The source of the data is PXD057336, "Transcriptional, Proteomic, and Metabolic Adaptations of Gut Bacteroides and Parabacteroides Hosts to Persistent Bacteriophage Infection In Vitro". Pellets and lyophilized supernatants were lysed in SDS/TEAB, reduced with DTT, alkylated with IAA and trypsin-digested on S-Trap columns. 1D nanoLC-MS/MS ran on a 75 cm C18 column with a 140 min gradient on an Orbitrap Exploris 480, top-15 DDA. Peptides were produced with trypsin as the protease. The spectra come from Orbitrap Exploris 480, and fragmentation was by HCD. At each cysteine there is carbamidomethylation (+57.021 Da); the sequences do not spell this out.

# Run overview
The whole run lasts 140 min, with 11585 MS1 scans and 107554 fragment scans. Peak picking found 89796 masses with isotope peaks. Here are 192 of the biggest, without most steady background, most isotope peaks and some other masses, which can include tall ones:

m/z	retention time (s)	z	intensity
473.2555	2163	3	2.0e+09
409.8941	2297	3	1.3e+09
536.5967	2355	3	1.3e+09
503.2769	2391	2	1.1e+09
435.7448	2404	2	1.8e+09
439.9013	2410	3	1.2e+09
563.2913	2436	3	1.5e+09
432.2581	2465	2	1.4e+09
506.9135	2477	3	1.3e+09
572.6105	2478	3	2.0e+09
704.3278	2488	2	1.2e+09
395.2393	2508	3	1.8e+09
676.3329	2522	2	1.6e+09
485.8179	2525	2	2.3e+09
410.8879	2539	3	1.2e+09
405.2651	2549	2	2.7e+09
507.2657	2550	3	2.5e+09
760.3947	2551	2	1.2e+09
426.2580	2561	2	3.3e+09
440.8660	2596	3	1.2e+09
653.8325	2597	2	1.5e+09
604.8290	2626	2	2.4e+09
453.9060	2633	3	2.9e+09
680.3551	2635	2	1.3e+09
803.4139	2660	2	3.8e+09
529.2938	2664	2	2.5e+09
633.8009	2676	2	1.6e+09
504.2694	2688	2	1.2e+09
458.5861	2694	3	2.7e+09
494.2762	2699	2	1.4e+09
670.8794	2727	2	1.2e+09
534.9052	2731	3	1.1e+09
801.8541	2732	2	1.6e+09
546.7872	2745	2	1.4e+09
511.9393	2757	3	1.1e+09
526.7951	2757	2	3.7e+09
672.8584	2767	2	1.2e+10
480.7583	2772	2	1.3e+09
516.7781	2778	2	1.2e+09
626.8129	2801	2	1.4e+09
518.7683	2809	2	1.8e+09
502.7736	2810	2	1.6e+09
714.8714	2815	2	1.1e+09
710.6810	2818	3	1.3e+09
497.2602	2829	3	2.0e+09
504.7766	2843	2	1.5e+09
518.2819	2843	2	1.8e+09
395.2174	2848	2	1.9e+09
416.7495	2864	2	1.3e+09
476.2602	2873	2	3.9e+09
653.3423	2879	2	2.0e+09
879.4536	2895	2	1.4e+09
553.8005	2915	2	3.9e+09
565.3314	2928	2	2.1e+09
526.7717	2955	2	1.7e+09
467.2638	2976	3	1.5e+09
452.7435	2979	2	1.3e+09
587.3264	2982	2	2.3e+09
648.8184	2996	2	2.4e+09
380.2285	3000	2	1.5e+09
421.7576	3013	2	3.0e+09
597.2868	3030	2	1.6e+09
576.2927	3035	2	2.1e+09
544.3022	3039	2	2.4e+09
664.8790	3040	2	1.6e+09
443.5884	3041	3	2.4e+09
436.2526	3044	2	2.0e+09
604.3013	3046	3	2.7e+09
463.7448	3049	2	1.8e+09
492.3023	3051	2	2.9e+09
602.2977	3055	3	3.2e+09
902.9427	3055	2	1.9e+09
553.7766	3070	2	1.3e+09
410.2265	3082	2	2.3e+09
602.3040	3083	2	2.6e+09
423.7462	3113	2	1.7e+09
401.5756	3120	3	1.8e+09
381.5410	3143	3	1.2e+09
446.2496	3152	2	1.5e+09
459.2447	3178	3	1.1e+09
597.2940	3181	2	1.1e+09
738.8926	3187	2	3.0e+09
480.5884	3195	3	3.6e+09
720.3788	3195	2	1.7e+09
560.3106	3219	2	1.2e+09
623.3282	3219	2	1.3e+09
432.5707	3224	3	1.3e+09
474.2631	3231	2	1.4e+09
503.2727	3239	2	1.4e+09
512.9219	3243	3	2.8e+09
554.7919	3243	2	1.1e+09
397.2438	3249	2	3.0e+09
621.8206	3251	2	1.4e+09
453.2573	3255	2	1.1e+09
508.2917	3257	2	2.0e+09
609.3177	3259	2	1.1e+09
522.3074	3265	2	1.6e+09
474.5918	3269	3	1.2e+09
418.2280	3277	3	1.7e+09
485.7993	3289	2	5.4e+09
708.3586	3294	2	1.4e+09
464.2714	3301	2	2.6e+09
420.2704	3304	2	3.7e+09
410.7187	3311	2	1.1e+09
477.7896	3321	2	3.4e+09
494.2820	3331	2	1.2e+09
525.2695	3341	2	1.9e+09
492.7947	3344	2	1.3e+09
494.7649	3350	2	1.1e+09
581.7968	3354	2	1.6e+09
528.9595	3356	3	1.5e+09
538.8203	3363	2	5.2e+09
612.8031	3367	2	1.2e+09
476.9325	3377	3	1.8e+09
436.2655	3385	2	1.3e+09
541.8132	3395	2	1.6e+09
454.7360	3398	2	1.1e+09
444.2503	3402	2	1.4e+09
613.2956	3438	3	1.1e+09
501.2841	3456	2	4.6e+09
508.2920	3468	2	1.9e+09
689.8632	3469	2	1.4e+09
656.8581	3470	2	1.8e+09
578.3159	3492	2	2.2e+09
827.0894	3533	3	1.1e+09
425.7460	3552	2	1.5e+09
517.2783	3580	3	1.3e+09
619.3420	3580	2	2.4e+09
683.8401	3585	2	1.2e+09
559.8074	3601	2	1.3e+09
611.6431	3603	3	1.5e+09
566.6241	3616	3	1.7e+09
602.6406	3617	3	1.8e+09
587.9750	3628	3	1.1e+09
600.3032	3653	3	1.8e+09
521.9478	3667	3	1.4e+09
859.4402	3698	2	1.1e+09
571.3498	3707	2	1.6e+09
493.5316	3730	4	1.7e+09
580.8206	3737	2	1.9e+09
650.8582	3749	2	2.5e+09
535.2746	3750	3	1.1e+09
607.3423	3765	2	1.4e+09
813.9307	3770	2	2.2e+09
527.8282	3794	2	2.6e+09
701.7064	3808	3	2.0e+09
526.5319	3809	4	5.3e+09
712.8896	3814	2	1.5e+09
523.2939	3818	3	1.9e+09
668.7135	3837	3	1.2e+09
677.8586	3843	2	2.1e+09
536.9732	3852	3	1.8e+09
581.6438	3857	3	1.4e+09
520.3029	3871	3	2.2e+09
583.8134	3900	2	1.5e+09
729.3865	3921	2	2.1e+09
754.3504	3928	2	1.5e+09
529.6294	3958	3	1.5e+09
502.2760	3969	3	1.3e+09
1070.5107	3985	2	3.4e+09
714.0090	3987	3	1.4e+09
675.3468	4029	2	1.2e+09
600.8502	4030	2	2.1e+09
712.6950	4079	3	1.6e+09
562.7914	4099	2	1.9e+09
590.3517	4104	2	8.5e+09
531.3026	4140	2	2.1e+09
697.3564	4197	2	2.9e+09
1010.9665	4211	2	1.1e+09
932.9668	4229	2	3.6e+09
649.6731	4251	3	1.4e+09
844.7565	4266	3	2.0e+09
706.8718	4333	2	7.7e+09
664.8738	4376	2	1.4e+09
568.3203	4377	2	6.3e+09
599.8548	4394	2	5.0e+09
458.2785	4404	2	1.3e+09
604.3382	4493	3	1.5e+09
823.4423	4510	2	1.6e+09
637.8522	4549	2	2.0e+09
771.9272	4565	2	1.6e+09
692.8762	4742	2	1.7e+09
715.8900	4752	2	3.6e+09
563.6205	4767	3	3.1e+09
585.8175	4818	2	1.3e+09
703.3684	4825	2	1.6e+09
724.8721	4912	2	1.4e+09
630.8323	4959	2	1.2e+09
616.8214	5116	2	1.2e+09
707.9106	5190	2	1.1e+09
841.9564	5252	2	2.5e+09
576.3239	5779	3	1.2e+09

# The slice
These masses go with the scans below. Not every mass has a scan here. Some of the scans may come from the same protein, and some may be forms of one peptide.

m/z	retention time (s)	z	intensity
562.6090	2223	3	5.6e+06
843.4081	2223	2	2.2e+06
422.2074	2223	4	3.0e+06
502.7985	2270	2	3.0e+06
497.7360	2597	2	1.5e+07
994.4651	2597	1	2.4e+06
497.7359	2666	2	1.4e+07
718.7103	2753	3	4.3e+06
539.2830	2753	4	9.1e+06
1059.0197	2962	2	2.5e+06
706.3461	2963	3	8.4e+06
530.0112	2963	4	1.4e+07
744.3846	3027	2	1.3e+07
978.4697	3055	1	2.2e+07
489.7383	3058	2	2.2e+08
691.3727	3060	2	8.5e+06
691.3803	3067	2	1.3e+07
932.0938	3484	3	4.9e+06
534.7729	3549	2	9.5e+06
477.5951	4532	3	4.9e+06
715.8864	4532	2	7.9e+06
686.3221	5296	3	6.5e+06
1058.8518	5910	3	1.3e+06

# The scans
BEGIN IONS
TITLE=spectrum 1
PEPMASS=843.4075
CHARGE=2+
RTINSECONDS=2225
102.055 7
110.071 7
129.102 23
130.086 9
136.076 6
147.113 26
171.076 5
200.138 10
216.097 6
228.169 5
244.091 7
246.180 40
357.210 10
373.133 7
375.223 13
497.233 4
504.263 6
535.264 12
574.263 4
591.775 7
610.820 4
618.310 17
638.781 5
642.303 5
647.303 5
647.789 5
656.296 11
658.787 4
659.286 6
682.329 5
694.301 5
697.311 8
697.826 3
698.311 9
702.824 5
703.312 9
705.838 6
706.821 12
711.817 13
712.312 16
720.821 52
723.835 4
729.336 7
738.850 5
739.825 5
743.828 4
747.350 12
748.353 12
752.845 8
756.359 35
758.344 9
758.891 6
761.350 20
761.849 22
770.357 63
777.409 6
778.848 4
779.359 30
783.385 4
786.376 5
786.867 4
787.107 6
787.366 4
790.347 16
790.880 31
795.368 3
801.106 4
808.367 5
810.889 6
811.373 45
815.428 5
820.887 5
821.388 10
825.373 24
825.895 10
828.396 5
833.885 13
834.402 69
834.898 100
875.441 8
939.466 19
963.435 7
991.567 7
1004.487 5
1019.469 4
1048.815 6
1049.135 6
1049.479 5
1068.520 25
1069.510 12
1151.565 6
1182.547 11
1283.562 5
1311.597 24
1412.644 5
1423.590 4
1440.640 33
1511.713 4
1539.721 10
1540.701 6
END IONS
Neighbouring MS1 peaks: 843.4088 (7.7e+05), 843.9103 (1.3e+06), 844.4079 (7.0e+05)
Marked peaks: 102.06 is immonium E, 129.10 is y1-H2O, 130.09 is y1-NH3, 136.08 is immonium Y, 147.11 is y1, 216.10 is b3, 228.17 is y2-H2O, 244.09 is int EN, 246.18 is y2, 357.21 is y3-H2O, 373.13 is int ENE, 375.22 is y3, 504.26 is y4, 535.26 is b5, 591.78 is b10++, 618.31 is y5, 647.30 is b11-H2O++, 647.79 is b11-NH3++, 656.30 is b11++, 682.33 is b6, 711.82 is b12-H2O++, 712.31 is b12-NH3++, 720.82 is b12++, 729.34 is y6-H2O, 747.35 is y6, 761.35 is b13-H2O++, 761.85 is b13-NH3++, 770.36 is b13++, 786.38 is y12++, 811.37 is b7, 834.40 is precursor-H2O++, 834.90 is precursor-NH3++, 875.44 is y7, 939.47 is b8, 1004.49 is y8, 1068.52 is b9, 1151.57 is y9, 1182.55 is b10, 1311.60 is b11, 1412.64 is a12, 1423.59 is b12-NH3, 1440.64 is b12, 1511.71 is a13, 1539.72 is b13
Rank 1: GGTYRFEKENEEVK
Estimated confidence: 99%
Close rivals: none

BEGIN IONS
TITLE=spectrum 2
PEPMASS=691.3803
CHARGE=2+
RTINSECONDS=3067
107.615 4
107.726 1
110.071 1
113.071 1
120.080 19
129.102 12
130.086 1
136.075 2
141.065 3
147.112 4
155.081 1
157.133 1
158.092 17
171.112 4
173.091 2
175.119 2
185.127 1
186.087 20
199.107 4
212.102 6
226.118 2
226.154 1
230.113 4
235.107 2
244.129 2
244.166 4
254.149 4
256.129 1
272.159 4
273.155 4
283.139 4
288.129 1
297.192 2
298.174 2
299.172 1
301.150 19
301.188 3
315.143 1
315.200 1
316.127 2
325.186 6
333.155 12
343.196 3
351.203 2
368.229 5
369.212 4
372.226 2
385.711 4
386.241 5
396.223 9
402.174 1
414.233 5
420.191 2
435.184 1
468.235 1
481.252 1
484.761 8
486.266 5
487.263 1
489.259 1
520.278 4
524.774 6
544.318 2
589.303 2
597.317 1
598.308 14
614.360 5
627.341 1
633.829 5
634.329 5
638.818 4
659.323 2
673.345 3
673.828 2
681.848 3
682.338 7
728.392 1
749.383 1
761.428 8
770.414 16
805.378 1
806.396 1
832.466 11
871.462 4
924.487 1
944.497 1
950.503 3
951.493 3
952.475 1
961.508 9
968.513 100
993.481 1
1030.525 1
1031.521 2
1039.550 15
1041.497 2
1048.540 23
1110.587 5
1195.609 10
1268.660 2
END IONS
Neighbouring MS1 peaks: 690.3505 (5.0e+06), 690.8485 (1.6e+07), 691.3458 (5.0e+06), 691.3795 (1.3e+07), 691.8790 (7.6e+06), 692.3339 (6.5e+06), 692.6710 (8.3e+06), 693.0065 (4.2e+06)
Marked peaks: 155.08 is int TA-H2O, 158.09 is y1-NH3, 171.11 is b2, 173.09 is int TA, 175.12 is y1, 199.11 is int PT, 212.10 is int GTA-H2O, 226.12 is int TAA-H2O, 230.11 is int GTA, 244.13 is int TAA, 244.17 is a3, 254.15 is b3-H2O, 272.16 is b3, 301.15 is int GTAA, 315.20 is a4, 325.19 is b4-H2O, 343.20 is b4, 385.71 is y6++, 386.24 is a5, 396.22 is b5-H2O, 414.23 is b5, 484.76 is y8++, 520.28 is y9++, 544.32 is y4, 597.32 is y11-H2O++, 770.41 is y6, 871.46 is y7, 950.50 is y8-H2O, 951.49 is y8-NH3, 968.51 is y8, 1039.55 is y9, 1110.59 is y10, 1268.66 is y12
Rank 1: IGTAAPTPEQLQR
Estimated confidence: 90%
Close rivals: none
Another precursor seems to contribute: NAFSEAFKNAGPK, charge 2, m/z 690.85; its peaks: 147.11 is y1, 186.09 is b2, 301.19 is y3, 333.16 is b3, 372.23 is y4, 486.27 is y5, 614.36 is y6, 761.43 is y7, 832.47 is y8, 961.51 is y9, 1048.54 is y10, 1195.61 is y11

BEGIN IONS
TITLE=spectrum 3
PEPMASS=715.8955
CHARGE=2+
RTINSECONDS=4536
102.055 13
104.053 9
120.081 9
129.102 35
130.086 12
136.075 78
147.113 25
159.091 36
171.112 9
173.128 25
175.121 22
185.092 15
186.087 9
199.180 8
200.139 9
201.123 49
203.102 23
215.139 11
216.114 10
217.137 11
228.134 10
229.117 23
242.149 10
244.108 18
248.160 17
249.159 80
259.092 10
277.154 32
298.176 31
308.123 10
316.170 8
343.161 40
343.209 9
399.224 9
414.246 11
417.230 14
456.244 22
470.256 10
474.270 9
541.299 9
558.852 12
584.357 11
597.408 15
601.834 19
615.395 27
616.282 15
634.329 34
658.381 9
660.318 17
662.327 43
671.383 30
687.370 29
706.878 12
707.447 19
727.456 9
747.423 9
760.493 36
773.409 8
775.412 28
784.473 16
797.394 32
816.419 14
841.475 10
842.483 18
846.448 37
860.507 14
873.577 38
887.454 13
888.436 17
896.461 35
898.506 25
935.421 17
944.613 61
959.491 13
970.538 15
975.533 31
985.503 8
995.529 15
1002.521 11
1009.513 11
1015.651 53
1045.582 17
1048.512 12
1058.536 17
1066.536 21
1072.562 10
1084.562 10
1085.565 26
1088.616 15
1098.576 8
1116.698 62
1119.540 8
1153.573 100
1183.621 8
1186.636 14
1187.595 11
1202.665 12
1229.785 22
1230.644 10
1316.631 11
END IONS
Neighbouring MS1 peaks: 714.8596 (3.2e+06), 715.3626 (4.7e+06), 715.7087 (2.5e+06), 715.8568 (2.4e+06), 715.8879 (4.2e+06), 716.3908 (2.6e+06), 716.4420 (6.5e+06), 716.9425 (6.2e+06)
Marked peaks: 102.06 is immonium E, 129.10 is y1-H2O, 130.09 is y1-NH3, 147.11 is y1, 201.12 is a2, 229.12 is b2, 248.16 is y2, 343.16 is b3, 456.24 is b4, 601.83 is y10++, 634.33 is b11-NH3++, 658.38 is y11++, 706.88 is precursor-H2O++, 747.42 is y6, 860.51 is y7, 975.53 is y8, 1088.62 is y9, 1183.62 is b10, 1202.67 is y10
Rank 1: DLNLDLEKLETK
Estimated confidence: 90%
Close rivals: none
Another precursor seems to contribute: TTLTAAITTVLAKK, charge 2, m/z 716.44; its peaks: 203.10 is b2, 760.49 is y7, 873.58 is y8, 944.61 is y9, 1015.65 is y10, 1116.70 is y11, 1229.79 is y12

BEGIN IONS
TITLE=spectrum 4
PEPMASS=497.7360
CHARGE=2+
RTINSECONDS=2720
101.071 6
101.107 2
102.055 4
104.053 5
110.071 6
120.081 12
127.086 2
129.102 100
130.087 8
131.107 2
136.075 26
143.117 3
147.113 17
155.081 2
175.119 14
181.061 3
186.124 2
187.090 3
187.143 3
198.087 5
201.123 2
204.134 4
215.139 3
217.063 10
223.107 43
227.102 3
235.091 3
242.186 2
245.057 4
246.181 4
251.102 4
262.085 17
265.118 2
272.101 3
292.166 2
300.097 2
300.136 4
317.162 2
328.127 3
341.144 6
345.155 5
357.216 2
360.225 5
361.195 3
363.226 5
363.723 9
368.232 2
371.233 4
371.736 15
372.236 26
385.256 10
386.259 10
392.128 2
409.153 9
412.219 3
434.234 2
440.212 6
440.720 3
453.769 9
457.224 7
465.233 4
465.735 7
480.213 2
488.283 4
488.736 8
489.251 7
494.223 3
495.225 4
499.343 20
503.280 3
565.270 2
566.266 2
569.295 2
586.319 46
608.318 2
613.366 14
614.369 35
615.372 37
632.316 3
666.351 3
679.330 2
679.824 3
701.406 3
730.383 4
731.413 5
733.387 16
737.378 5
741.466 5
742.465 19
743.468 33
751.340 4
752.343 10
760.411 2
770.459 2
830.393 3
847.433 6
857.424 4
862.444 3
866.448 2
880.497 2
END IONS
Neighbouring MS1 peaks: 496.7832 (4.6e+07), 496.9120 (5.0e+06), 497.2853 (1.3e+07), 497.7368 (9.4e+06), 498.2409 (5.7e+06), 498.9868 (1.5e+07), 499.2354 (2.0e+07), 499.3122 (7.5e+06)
Marked peaks: 101.11 is immonium K, 102.06 is immonium E, 104.05 is immonium M, 120.08 is immonium F, 129.10 is y1-H2O, 130.09 is y1-NH3, 147.11 is y1, 198.09 is b2-CH4SO, 245.06 is b2-NH3, 246.18 is y2, 262.09 is b2, 345.16 is b3-CH4SO, 360.23 is y3, 392.13 is b3-NH3, 409.15 is b3, 465.74 is precursor-CH4SO++, 569.30 is y5-NH3, 586.32 is y5, 733.39 is y6, 847.43 is y7
Rank 1: M(ox)NFPENVK
Estimated confidence: 99%
Close rivals: none
Another precursor seems to contribute: SYKDLPLR, charge 2, m/z 496.28; its peaks: 175.12 is y1, 251.10 is b2, 385.26 is y3, 494.22 is b4, 613.37 is y5, 741.47 is y6

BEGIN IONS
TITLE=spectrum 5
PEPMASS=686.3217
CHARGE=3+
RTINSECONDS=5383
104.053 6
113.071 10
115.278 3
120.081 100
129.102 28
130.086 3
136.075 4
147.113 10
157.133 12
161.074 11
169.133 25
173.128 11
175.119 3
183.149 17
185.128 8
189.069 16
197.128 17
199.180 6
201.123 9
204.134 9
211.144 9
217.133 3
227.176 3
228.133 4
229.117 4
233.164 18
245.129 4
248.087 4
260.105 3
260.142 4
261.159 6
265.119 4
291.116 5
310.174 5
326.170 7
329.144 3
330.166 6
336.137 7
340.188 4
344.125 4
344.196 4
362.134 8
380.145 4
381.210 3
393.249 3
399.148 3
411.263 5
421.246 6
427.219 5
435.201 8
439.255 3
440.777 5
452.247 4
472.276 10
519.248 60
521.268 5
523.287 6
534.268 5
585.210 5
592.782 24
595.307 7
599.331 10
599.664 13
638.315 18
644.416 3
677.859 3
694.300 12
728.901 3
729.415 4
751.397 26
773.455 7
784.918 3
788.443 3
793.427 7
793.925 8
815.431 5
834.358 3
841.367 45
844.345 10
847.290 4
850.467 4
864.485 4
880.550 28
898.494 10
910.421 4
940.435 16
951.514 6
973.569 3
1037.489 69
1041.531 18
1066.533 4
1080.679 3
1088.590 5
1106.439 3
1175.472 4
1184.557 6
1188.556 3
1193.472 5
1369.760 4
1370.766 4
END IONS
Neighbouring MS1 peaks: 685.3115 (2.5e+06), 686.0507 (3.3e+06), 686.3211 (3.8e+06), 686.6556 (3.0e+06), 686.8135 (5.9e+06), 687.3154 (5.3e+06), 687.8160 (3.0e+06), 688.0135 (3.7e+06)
Marked peaks: 104.05 is immonium M, 120.08 is immonium F, 129.10 is y1-H2O, 130.09 is y1-NH3, 136.08 is immonium Y, 147.11 is y1, 260.14 is b2, 310.17 is y2, 329.14 is int DAAA, 381.21 is y3, 399.15 is int PDAD, 452.25 is y4, 523.29 is y5, 585.21 is int PDADAD, 638.32 is y6, 751.40 is y7, 844.35 is b8, 864.49 is y8, 951.51 is y9, 1066.53 is y10, 1106.44 is b10, 1175.47 is b11-H2O, 1193.47 is b11
Rank 1: MKPDADADFDSLLDAAAYK
Estimated confidence: 99%
Close rivals: none
Another precursor seems to contribute: GMFPVFCVCAGK, charge 2, m/z 686.81; its peaks: 189.07 is b2, 204.13 is y2, 336.14 is b3, 435.20 is y4, 534.27 is y5, 694.30 is y6, 841.37 is y7, 940.44 is y8, 1037.49 is y9, 1184.56 is y10

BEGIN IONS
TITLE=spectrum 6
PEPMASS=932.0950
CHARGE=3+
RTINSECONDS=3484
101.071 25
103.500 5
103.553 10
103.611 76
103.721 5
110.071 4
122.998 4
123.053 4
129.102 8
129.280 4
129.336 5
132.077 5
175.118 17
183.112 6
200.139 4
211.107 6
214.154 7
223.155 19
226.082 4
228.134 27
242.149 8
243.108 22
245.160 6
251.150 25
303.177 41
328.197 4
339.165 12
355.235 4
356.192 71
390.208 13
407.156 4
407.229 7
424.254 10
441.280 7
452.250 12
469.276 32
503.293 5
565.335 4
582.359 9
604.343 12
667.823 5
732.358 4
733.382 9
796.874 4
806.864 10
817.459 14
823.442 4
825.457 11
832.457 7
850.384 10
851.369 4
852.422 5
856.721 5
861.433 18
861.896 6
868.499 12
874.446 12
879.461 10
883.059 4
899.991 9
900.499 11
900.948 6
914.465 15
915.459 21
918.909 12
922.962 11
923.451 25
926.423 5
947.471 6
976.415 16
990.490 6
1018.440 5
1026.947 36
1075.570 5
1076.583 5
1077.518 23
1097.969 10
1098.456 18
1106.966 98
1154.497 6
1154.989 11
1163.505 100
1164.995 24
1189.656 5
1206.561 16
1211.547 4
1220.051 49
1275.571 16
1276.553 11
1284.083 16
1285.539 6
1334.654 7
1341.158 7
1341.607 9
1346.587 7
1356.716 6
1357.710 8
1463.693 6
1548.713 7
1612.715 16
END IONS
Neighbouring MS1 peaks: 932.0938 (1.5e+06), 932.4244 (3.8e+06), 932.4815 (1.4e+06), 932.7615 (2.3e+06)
Marked peaks: 101.07 is immonium Q, 175.12 is y1, 200.14 is a2, 211.11 is b2-NH3, 214.15 is int QL-CO, 228.13 is b2, 242.15 is int QL, 243.11 is int NQ, 303.18 is y2, 328.20 is a3, 339.17 is b3-NH3, 355.24 is int QLL, 356.19 is b3, 390.21 is y3, 441.28 is a4, 452.25 is b4-NH3, 469.28 is b4, 503.29 is y4, 565.34 is b5-NH3, 582.36 is b5, 604.34 is y5, 667.82 is y11++, 732.36 is y12++, 733.38 is y6, 796.87 is y13++, 850.38 is b14-H2O++, 861.43 is y7, 918.91 is y15++, 926.42 is precursor-NH3+++, 976.42 is y16++, 990.49 is y8, 1018.44 is y17-NH3++, 1026.95 is y17++, 1077.52 is y9, 1097.97 is y18-H2O++, 1098.46 is y18-NH3++, 1106.97 is y18++, 1154.50 is y19-H2O++, 1154.99 is y19-NH3++, 1163.51 is y19++, 1206.56 is y10, 1211.55 is y20-NH3++, 1220.05 is y20++, 1275.57 is y21-NH3++, 1284.08 is y21++, 1334.65 is y11, 1463.69 is y12
Rank 1: INQLLCTDDEEEKESEQETLSQR
Estimated confidence: 99%
Close rivals: none

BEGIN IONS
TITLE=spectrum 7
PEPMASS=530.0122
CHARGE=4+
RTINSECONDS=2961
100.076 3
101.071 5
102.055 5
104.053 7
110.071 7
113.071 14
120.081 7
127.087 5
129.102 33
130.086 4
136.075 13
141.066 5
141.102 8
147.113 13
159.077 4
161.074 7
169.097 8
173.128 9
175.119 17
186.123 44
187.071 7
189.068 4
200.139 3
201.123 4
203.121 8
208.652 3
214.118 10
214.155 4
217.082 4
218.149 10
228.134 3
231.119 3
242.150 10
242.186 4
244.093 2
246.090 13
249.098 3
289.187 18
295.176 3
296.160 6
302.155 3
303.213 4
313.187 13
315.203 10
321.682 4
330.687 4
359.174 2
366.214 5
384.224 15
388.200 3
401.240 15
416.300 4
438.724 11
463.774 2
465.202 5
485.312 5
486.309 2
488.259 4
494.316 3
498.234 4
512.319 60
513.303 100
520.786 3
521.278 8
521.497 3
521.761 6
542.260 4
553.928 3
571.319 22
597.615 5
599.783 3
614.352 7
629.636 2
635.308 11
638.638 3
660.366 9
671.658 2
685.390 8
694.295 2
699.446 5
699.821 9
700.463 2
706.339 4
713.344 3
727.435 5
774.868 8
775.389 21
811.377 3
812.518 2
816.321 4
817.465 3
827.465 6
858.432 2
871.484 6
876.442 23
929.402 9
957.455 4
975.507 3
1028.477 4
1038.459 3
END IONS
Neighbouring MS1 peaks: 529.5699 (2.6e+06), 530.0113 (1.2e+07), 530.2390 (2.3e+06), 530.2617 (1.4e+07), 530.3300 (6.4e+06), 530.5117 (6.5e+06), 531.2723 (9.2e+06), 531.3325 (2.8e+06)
Marked peaks: 101.07 is immonium Q, 102.06 is immonium E, 110.07 is immonium H, 136.08 is immonium Y, 175.12 is y1, 186.12 is a2, 200.14 is y3-NH3++, 208.65 is y3++, 214.12 is b2, 303.21 is y2, 321.68 is y5-H2O++, 330.69 is y5++, 388.20 is y6++, 416.30 is y3, 438.72 is y7++, 488.26 is y8++, 597.62 is y15+++, 635.31 is y16+++, 660.37 is y5, 706.34 is y12++, 774.87 is y13++, 775.39 is y6, 858.43 is y7-H2O, 876.44 is y7, 975.51 is y8
Rank 1: NVLNQHGYTDVTDEDIKR
Estimated confidence: 99%
Close rivals: none
Another precursor seems to contribute: ADGSLEGLPAK, charge 2, m/z 529.28; its peaks: 147.11 is y1, 187.07 is b2, 218.15 is y2, 244.09 is b3, 315.20 is y3, 614.35 is y6, 727.44 is y7, 871.48 is y9

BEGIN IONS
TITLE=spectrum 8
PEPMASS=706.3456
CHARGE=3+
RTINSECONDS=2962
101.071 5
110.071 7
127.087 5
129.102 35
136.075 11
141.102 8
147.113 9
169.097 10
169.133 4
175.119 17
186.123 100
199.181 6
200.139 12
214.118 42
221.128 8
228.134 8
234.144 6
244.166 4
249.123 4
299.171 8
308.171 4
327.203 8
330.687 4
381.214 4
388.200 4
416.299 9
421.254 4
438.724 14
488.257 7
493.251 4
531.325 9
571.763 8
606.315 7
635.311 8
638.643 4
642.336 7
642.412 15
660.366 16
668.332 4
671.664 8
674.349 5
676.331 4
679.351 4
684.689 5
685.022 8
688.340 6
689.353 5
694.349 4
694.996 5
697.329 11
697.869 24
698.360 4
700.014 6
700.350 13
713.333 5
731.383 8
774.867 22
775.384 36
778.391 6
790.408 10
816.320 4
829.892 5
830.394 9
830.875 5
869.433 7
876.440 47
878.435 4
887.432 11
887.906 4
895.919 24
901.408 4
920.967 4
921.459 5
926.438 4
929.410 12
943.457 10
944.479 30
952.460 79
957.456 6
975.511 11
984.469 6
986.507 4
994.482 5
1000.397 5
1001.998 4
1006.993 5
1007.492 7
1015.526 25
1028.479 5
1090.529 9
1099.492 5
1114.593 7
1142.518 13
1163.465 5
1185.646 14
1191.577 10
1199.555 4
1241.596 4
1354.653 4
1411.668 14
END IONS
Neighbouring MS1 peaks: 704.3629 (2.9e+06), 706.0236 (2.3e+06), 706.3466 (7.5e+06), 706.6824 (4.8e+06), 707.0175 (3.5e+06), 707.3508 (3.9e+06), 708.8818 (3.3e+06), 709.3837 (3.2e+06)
The same neutral mass as scan 7, at another charge and at about the same time. Recurring here: that scan's y5++, y6++, y7, y7++, y8, y8++, y13++ and y16+++.
Marked peaks: 101.07 is immonium Q, 110.07 is immonium H, 136.08 is immonium Y, 175.12 is y1, 186.12 is a2, 200.14 is y3-NH3++, 214.12 is b2, 327.20 is b3, 330.69 is y5++, 388.20 is y6++, 416.30 is y3, 438.72 is y7++, 488.26 is y8++, 493.25 is int LNQH, 531.33 is y4, 571.76 is b10++, 635.31 is y16+++, 660.37 is y5, 668.33 is y17+++, 697.33 is y12-H2O++, 700.35 is precursor-H2O+++, 774.87 is y13++, 829.89 is y14-H2O++, 830.39 is y14-H2O++ isotope, 876.44 is y7, 895.92 is y15++, 926.44 is b8, 943.46 is y16-H2O++, 952.46 is y16++, 975.51 is y8, 1002.00 is y17++, 1090.53 is y9, 1142.52 is b10, 1191.58 is y10, 1241.60 is b11, 1354.65 is y11, 1411.67 is y12
Rank 1: NVLNQHGYTDVTDEDIKR
Estimated confidence: 99%
Close rivals: none
Another precursor seems to contribute: QVAVAGGVSANNGLR, charge 2, m/z 706.88; its peaks: 228.13 is b2, 299.17 is b3, 731.38 is y7, 1015.53 is y11, 1114.59 is y12

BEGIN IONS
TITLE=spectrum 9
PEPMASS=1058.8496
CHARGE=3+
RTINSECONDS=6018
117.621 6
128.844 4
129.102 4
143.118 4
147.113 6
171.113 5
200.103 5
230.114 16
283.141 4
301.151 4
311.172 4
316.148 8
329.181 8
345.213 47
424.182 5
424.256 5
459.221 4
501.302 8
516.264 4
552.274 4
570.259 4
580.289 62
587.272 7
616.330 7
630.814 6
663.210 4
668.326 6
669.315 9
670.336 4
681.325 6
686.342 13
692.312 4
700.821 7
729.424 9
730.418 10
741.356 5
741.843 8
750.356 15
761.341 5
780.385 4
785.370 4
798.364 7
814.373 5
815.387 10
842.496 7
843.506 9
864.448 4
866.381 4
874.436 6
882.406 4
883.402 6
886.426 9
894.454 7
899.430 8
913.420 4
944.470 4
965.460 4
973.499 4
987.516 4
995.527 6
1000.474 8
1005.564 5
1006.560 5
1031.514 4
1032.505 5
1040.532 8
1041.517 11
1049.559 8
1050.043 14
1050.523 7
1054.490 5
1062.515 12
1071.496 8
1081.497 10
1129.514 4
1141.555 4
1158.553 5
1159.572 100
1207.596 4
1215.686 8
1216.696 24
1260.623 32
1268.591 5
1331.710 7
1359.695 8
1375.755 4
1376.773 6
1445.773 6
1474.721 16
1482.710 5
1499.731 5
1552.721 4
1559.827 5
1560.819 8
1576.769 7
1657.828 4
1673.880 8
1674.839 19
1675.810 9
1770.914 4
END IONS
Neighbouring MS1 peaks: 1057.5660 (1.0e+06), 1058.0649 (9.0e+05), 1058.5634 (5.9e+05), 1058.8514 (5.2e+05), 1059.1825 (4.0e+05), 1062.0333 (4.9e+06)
Marked peaks: -
Rank 1: no reliable match
Seems to contain ions of: QATSAQVEANASQNVSIDVTPPANVEAGNYK, charge 3, m/z 1058.52; its peaks: 147.11 is y1, 200.10 is b2, 301.15 is b3, 459.22 is b5, 552.27 is y5, 681.33 is y6, 686.34 is b7, 780.39 is y7, 815.39 is b8, 886.43 is b9, 1000.47 is b10, 1062.52 is y10, 1159.57 is y11, 1260.62 is y12, 1359.70 is y13, 1474.72 is y14, 1674.84 is y16

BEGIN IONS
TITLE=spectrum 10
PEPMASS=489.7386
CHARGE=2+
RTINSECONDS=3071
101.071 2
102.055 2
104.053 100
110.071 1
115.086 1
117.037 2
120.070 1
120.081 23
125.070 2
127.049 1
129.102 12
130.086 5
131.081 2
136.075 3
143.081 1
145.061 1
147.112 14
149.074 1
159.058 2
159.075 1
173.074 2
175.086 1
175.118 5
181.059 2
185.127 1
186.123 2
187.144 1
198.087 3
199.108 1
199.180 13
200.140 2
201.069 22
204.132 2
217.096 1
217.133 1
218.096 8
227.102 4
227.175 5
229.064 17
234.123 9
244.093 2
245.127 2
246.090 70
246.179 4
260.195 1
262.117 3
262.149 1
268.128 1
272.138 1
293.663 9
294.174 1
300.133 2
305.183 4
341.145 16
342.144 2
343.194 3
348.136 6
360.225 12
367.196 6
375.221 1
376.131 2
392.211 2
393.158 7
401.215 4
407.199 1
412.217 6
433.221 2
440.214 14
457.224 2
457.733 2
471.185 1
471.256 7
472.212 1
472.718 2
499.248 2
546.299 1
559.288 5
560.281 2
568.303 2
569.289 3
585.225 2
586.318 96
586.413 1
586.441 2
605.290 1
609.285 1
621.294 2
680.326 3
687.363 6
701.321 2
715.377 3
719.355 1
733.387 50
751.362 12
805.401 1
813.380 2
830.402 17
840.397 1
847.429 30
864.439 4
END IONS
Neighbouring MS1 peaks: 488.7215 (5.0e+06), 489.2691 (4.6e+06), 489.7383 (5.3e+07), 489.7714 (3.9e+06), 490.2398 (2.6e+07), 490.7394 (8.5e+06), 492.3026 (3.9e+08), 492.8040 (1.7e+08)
Compared with scan 4, this peptide measures about 15.99 Da lighter. Recurring here: that scan's y1, y2, y3, y5, y6 and y7. Moved by the same mass: that scan's b2 to 246.09, b3 to 393.16.
Marked peaks: 102.06 is immonium E, 104.05 is immonium M, 120.08 is immonium F, 129.10 is y1-H2O, 130.09 is y1-NH3, 147.11 is y1, 199.11 is int PE-CO, 217.13 is int FP-CO, 218.10 is a2, 227.10 is int PE, 229.06 is b2-NH3, 234.12 is int NF-CO, 244.09 is int EN, 245.13 is int FP, 246.09 is b2, 246.18 is y2, 262.12 is int NF, 293.66 is y5++, 341.15 is int PEN, 343.19 is y3-NH3, 360.23 is y3, 367.20 is y6++, 376.13 is b3-NH3, 393.16 is b3, 440.21 is int PENV, 471.26 is y4-H2O, 568.30 is y5-H2O, 569.29 is y5-NH3, 586.32 is y5, 715.38 is y6-H2O, 733.39 is y6, 830.40 is y7-NH3, 847.43 is y7
Rank 1: MNFPENVK
Estimated confidence: 99%
Close rivals: none

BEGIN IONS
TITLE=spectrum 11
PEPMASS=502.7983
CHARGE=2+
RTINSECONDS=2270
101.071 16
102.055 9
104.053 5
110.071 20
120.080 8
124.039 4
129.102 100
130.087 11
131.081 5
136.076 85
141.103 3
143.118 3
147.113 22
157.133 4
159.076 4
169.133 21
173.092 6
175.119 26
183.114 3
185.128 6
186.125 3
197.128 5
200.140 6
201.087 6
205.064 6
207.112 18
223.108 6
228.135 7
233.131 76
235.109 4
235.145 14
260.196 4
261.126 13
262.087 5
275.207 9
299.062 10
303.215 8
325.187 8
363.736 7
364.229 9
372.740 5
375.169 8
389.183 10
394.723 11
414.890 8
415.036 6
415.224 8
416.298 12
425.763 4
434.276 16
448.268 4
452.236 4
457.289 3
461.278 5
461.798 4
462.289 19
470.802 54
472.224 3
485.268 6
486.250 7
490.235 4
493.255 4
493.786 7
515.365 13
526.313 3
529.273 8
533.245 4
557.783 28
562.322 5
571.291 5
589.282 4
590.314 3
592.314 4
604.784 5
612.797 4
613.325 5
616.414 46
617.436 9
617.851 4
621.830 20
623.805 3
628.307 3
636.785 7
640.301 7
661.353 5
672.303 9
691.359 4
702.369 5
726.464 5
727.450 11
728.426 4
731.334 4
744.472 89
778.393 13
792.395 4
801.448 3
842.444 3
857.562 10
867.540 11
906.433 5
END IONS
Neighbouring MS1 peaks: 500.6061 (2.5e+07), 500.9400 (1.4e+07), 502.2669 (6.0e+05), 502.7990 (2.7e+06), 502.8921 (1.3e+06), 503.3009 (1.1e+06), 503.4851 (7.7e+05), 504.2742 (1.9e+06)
Marked peaks: 101.07 is immonium Q, 104.05 is immonium M, 175.12 is y1, 197.13 is b2-CH4SO, 233.13 is a2, 261.13 is b2, 303.22 is y2, 325.19 is b3-CH4SO, 363.74 is y6-H2O++, 364.23 is y6-NH3++, 372.74 is y6++, 389.18 is b3, 416.30 is y3, 470.80 is precursor-CH4SO++, 472.22 is b4-H2O, 490.24 is b4, 515.37 is y4, 571.29 is b5-H2O, 616.41 is y5, 726.46 is y6-H2O, 727.45 is y6-NH3, 744.47 is y6, 857.56 is y7
Rank 1: M(ox)IQTVIKR
Estimated confidence: 99%
Close rivals: none
Another precursor seems to contribute: GAVSEGSLSAK, charge 2, m/z 503.27; its peaks: 147.11 is y1, 228.14 is b3, 562.32 is y6, 691.36 is y7, 778.39 is y8

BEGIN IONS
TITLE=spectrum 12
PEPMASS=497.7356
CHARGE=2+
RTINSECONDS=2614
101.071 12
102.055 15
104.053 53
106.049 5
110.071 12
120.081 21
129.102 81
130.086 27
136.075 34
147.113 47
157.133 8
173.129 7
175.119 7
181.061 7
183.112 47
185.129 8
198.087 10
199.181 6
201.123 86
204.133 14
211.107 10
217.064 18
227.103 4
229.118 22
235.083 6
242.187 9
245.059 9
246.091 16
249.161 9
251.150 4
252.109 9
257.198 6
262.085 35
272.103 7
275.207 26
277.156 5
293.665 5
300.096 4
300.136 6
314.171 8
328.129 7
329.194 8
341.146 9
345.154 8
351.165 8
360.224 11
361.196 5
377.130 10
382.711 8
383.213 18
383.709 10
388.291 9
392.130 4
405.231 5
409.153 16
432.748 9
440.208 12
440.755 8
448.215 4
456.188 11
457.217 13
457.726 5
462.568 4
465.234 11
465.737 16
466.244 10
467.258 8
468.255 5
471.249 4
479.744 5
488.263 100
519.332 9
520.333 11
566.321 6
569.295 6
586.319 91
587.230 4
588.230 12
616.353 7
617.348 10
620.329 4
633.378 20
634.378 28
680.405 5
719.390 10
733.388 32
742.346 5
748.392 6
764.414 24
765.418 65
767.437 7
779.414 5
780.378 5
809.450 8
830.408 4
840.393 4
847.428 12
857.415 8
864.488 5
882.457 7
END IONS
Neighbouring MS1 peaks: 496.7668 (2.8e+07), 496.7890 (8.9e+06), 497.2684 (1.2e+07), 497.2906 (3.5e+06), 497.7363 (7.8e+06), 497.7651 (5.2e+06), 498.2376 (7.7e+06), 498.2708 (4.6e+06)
Same precursor as scan 4, but 2 min earlier. The peaks in common include scan 4's b2, b3, y1, y3, y5, y6 and y7.
Marked peaks: 102.06 is immonium E, 104.05 is immonium M, 120.08 is immonium F, 129.10 is y1-H2O, 130.09 is y1-NH3, 147.11 is y1, 198.09 is b2-CH4SO, 245.06 is b2-NH3, 262.09 is b2, 293.67 is y5++, 341.15 is int PEN, 345.15 is b3-CH4SO, 360.22 is y3, 392.13 is b3-NH3, 409.15 is b3, 465.74 is precursor-CH4SO++, 569.30 is y5-NH3, 586.32 is y5, 733.39 is y6, 830.41 is y7-NH3, 847.43 is y7
Rank 1: M(ox)NFPENVK
Estimated confidence: 99%
Close rivals: none

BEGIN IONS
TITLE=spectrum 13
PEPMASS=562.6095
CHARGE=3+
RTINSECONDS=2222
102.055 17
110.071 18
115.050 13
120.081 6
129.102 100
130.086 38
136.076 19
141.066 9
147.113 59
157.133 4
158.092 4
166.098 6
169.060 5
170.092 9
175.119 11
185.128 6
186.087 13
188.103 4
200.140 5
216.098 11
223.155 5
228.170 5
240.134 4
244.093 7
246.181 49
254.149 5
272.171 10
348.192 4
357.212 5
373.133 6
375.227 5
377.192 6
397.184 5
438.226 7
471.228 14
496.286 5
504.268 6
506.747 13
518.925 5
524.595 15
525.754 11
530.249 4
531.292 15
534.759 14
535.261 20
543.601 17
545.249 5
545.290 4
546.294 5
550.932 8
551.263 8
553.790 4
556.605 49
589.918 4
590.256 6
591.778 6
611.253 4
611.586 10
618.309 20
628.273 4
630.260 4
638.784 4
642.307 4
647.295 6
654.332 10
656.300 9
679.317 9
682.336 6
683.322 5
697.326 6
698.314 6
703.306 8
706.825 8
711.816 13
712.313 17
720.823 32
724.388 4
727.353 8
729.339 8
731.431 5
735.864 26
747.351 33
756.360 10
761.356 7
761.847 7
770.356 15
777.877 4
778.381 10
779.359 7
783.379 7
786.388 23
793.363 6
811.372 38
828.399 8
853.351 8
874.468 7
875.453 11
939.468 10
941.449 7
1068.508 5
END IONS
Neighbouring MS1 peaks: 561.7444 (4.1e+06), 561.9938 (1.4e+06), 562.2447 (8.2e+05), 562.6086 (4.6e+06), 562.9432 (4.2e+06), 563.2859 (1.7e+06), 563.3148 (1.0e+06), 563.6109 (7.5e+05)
The same neutral mass as scan 1, at another charge and at about the same time. Shared peaks include that scan's y1, y2, y3, y4, y5, y6, y7 and y12++.
Marked peaks: 102.06 is immonium E, 115.05 is b2, 120.08 is immonium F, 129.10 is y1-H2O, 130.09 is y1-NH3, 136.08 is immonium Y, 147.11 is y1, 188.10 is a3, 216.10 is b3, 228.17 is y2-H2O, 244.09 is int EN, 246.18 is y2, 357.21 is y3-H2O, 373.13 is int ENE, 375.23 is y3, 397.18 is b7-H2O++, 438.23 is y7++, 504.27 is y4, 524.60 is y12+++, 525.75 is b9-H2O++, 534.76 is b9++, 535.26 is b5, 543.60 is y13+++, 556.61 is precursor-H2O+++, 591.78 is b10++, 618.31 is y5, 647.30 is b11-H2O++, 654.33 is y10++, 656.30 is b11++, 682.34 is b6, 711.82 is b12-H2O++, 712.31 is b12-NH3++, 720.82 is b12++, 727.35 is y11-NH3++, 729.34 is y6-H2O, 735.86 is y11++, 747.35 is y6, 761.36 is b13-H2O++, 761.85 is b13-NH3++, 770.36 is b13++, 777.88 is y12-NH3++, 783.38 is a7, 786.39 is y12++, 793.36 is b7-H2O, 811.37 is b7, 875.45 is y7, 939.47 is b8, 1068.51 is b9
Rank 1: GGTYRFEKENEEVK
Estimated confidence: 99%
Close rivals: none
Another precursor seems to contribute: IAYVNKM(ox)DR, charge 2, m/z 563.29; its peaks: 175.12 is y1, 185.13 is b2, 348.19 is b3, 679.32 is y5, 778.38 is y6, 941.45 is y7

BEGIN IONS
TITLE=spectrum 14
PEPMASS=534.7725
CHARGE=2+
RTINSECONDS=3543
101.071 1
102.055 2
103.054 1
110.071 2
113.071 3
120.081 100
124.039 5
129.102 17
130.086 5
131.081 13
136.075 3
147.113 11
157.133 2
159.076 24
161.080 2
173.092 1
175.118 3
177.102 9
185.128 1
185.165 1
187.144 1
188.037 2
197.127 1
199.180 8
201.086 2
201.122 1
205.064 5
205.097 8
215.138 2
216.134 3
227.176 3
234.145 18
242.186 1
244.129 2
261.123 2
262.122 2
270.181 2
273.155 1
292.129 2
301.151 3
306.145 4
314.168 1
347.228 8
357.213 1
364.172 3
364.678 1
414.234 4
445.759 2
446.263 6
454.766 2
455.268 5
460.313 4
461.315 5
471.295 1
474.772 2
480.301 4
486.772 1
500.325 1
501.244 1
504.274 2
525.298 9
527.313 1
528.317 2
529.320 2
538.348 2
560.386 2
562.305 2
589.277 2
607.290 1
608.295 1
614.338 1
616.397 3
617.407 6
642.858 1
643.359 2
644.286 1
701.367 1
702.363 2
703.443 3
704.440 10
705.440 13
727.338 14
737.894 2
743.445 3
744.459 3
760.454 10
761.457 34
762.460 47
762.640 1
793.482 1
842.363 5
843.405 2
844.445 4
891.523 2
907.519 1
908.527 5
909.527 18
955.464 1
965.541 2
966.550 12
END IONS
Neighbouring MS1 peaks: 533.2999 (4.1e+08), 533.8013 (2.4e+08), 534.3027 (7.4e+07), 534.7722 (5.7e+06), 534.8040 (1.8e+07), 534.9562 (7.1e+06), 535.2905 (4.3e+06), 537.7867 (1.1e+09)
Marked peaks: 102.06 is immonium E, 136.08 is immonium Y, 175.12 is y1, 199.18 is a2, 227.18 is b2, 364.17 is y5++, 501.24 is y3, 727.34 is y5, 842.36 is y6, 955.46 is y7
Rank 1: LLDPEYYR
Estimated confidence: 90%
Close rivals: none
Another precursor seems to contribute: TGFGSGVIISK, charge 2, m/z 533.30; its peaks: 147.11 is y1, 159.08 is b2, 234.15 is y2, 306.15 is b3, 347.23 is y3, 460.31 is y4, 616.40 is y6, 760.45 is y8, 907.52 is y9

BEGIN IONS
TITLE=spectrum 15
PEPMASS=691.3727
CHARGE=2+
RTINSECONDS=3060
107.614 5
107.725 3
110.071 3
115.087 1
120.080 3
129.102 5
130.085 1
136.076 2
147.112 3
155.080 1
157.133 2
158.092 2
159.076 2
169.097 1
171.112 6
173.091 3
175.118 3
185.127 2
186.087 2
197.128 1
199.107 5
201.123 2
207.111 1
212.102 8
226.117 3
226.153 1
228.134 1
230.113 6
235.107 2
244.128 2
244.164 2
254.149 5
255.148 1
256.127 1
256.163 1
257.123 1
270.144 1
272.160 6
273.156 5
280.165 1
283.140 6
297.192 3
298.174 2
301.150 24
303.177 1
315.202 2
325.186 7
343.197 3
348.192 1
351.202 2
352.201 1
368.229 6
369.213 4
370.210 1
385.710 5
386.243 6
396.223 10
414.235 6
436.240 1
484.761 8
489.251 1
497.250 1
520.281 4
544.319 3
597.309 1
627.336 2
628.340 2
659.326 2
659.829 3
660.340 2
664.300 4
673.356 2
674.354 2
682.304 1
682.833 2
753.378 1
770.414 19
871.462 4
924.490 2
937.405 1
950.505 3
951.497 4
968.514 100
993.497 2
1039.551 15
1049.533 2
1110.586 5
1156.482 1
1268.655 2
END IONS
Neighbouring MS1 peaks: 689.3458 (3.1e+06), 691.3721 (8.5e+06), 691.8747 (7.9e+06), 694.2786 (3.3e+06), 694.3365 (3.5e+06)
The same precursor as scan 2 and at about the same time. Recurring here: that scan's y6++, y7, y8, y8++, y9, y9++, y10 and y12.
Marked peaks: 155.08 is int TA-H2O, 158.09 is y1-NH3, 159.08 is int GT, 169.10 is int AP, 171.11 is b2, 173.09 is int TA, 175.12 is y1, 199.11 is int PT, 212.10 is int GTA-H2O, 226.12 is int TAA-H2O, 230.11 is int GTA, 244.13 is int TAA, 244.16 is a3, 254.15 is b3-H2O, 270.14 is int APT, 272.16 is b3, 301.15 is int GTAA, 303.18 is y2, 315.20 is a4, 325.19 is b4-H2O, 343.20 is b4, 370.21 is int QLQ, 385.71 is y6++, 396.22 is b5-H2O, 414.24 is b5, 484.76 is y8++, 520.28 is y9++, 544.32 is y4, 673.36 is y5, 770.41 is y6, 871.46 is y7, 950.51 is y8-H2O, 968.51 is y8, 1039.55 is y9, 1110.59 is y10, 1268.66 is y12
Rank 1: IGTAAPTPEQLQR
Estimated confidence: 99%
Close rivals: none

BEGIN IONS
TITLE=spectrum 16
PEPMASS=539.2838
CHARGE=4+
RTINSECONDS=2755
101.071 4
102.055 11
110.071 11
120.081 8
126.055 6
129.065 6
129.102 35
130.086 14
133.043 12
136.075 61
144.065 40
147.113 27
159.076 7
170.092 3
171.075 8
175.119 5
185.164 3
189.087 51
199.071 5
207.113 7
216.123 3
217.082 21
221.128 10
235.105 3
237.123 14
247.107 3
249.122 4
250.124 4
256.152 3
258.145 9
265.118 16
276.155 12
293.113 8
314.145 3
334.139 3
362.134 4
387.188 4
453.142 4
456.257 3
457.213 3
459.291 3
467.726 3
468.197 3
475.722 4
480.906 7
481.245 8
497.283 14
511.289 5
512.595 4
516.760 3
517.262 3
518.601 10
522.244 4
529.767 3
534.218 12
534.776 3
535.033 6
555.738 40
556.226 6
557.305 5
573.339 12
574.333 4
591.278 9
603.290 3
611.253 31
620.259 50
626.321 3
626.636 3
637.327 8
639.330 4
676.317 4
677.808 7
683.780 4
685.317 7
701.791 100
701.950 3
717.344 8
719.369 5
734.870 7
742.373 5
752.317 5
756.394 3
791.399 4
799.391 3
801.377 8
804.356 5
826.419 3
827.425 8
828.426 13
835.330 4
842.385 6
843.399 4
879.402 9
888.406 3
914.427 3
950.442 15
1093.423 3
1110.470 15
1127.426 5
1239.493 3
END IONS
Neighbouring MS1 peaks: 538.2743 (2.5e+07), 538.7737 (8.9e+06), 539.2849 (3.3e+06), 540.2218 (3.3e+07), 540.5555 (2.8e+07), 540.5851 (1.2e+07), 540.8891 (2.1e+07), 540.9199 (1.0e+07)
Marked peaks: 101.07 is immonium Q, 102.06 is immonium E, 110.07 is immonium H, 129.10 is y1-H2O, 130.09 is y1-NH3, 147.11 is y1, 456.26 is b4, 457.21 is b12+++, 459.29 is y4, 534.78 is precursor-H2O++++, 535.03 is precursor-NH3++++, 557.31 is b5, 573.34 is y5, 676.32 is b12-H2O++, 685.32 is b12++, 791.40 is b14++, 801.38 is b7, 888.41 is b8
Rank 1: RIEGTEDSHTKDVLNQAIK
Estimated confidence: 90%
Close rivals: none
Another precursor seems to contribute: DTYECACKWEEK, charge 3, m/z 540.22; its peaks: 217.08 is b2, 276.16 is y2, 591.28 is y4, 719.37 is y5, 879.40 is y6, 950.44 is y7, 1110.47 is y8

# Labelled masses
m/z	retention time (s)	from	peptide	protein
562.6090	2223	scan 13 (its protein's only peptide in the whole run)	GGTYRFEKENEEVK	Transmembrane protein (A0A6N2X1D8) (rests on one peptide)
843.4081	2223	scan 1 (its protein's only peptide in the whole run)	GGTYRFEKENEEVK	Transmembrane protein (A0A6N2X1D8) (rests on one peptide)
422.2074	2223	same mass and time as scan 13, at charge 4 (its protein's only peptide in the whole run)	GGTYRFEKENEEVK	Transmembrane protein (A0A6N2X1D8) (rests on one peptide)
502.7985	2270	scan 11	M(ox)IQTVIKR	nrdD
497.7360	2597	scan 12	M(ox)NFPENVK	gcvH
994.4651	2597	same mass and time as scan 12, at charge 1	M(ox)NFPENVK	gcvH
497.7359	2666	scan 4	M(ox)NFPENVK	gcvH
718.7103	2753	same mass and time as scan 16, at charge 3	RIEGTEDSHTKDVLNQAIK	ppaX
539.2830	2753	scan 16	RIEGTEDSHTKDVLNQAIK	ppaX
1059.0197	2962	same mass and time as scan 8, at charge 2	NVLNQHGYTDVTDEDIKR	ppaX
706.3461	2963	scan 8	NVLNQHGYTDVTDEDIKR	ppaX
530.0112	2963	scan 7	NVLNQHGYTDVTDEDIKR	ppaX
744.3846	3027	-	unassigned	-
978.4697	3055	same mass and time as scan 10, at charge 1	MNFPENVK	gcvH
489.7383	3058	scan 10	MNFPENVK	gcvH
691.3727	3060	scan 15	IGTAAPTPEQLQR	miaA
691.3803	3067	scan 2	IGTAAPTPEQLQR	miaA
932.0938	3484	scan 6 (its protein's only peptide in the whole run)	INQLLCTDDEEEKESEQETLSQR	DNA-binding response regulator (A0A3E4KUI7) (rests on one peptide)
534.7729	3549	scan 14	LLDPEYYR	miaA
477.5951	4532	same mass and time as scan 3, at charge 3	DLNLDLEKLETK	ppaX
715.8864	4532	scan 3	DLNLDLEKLETK	ppaX
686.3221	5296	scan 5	MKPDADADFDSLLDAAAYK	gcvH
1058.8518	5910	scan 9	unassigned	-

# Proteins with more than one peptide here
- Scans 2, 14 and 15: 2 peptides of tRNA dimethylallyltransferase (miaA, A0AB37M9L0, Bacteroides intestinalis). These scans cover residues 44-56 and 143-150 of its 298 residues.
- Scans 3, 7, 8 and 16: 3 peptides of phosphoglycolate phosphatase (ppaX, A0A6N2WJC4, Bacteroides intestinalis). These scans cover residues 27-44, 446-464 and 515-526 of its 715 residues.
- Scans 4, 5, 10 and 12: 2 peptides of Glycine cleavage system H protein (gcvH, A0A139L1T6, Bacteroides intestinalis). These scans cover residues 3-10 and 105-123 of its 128 residues.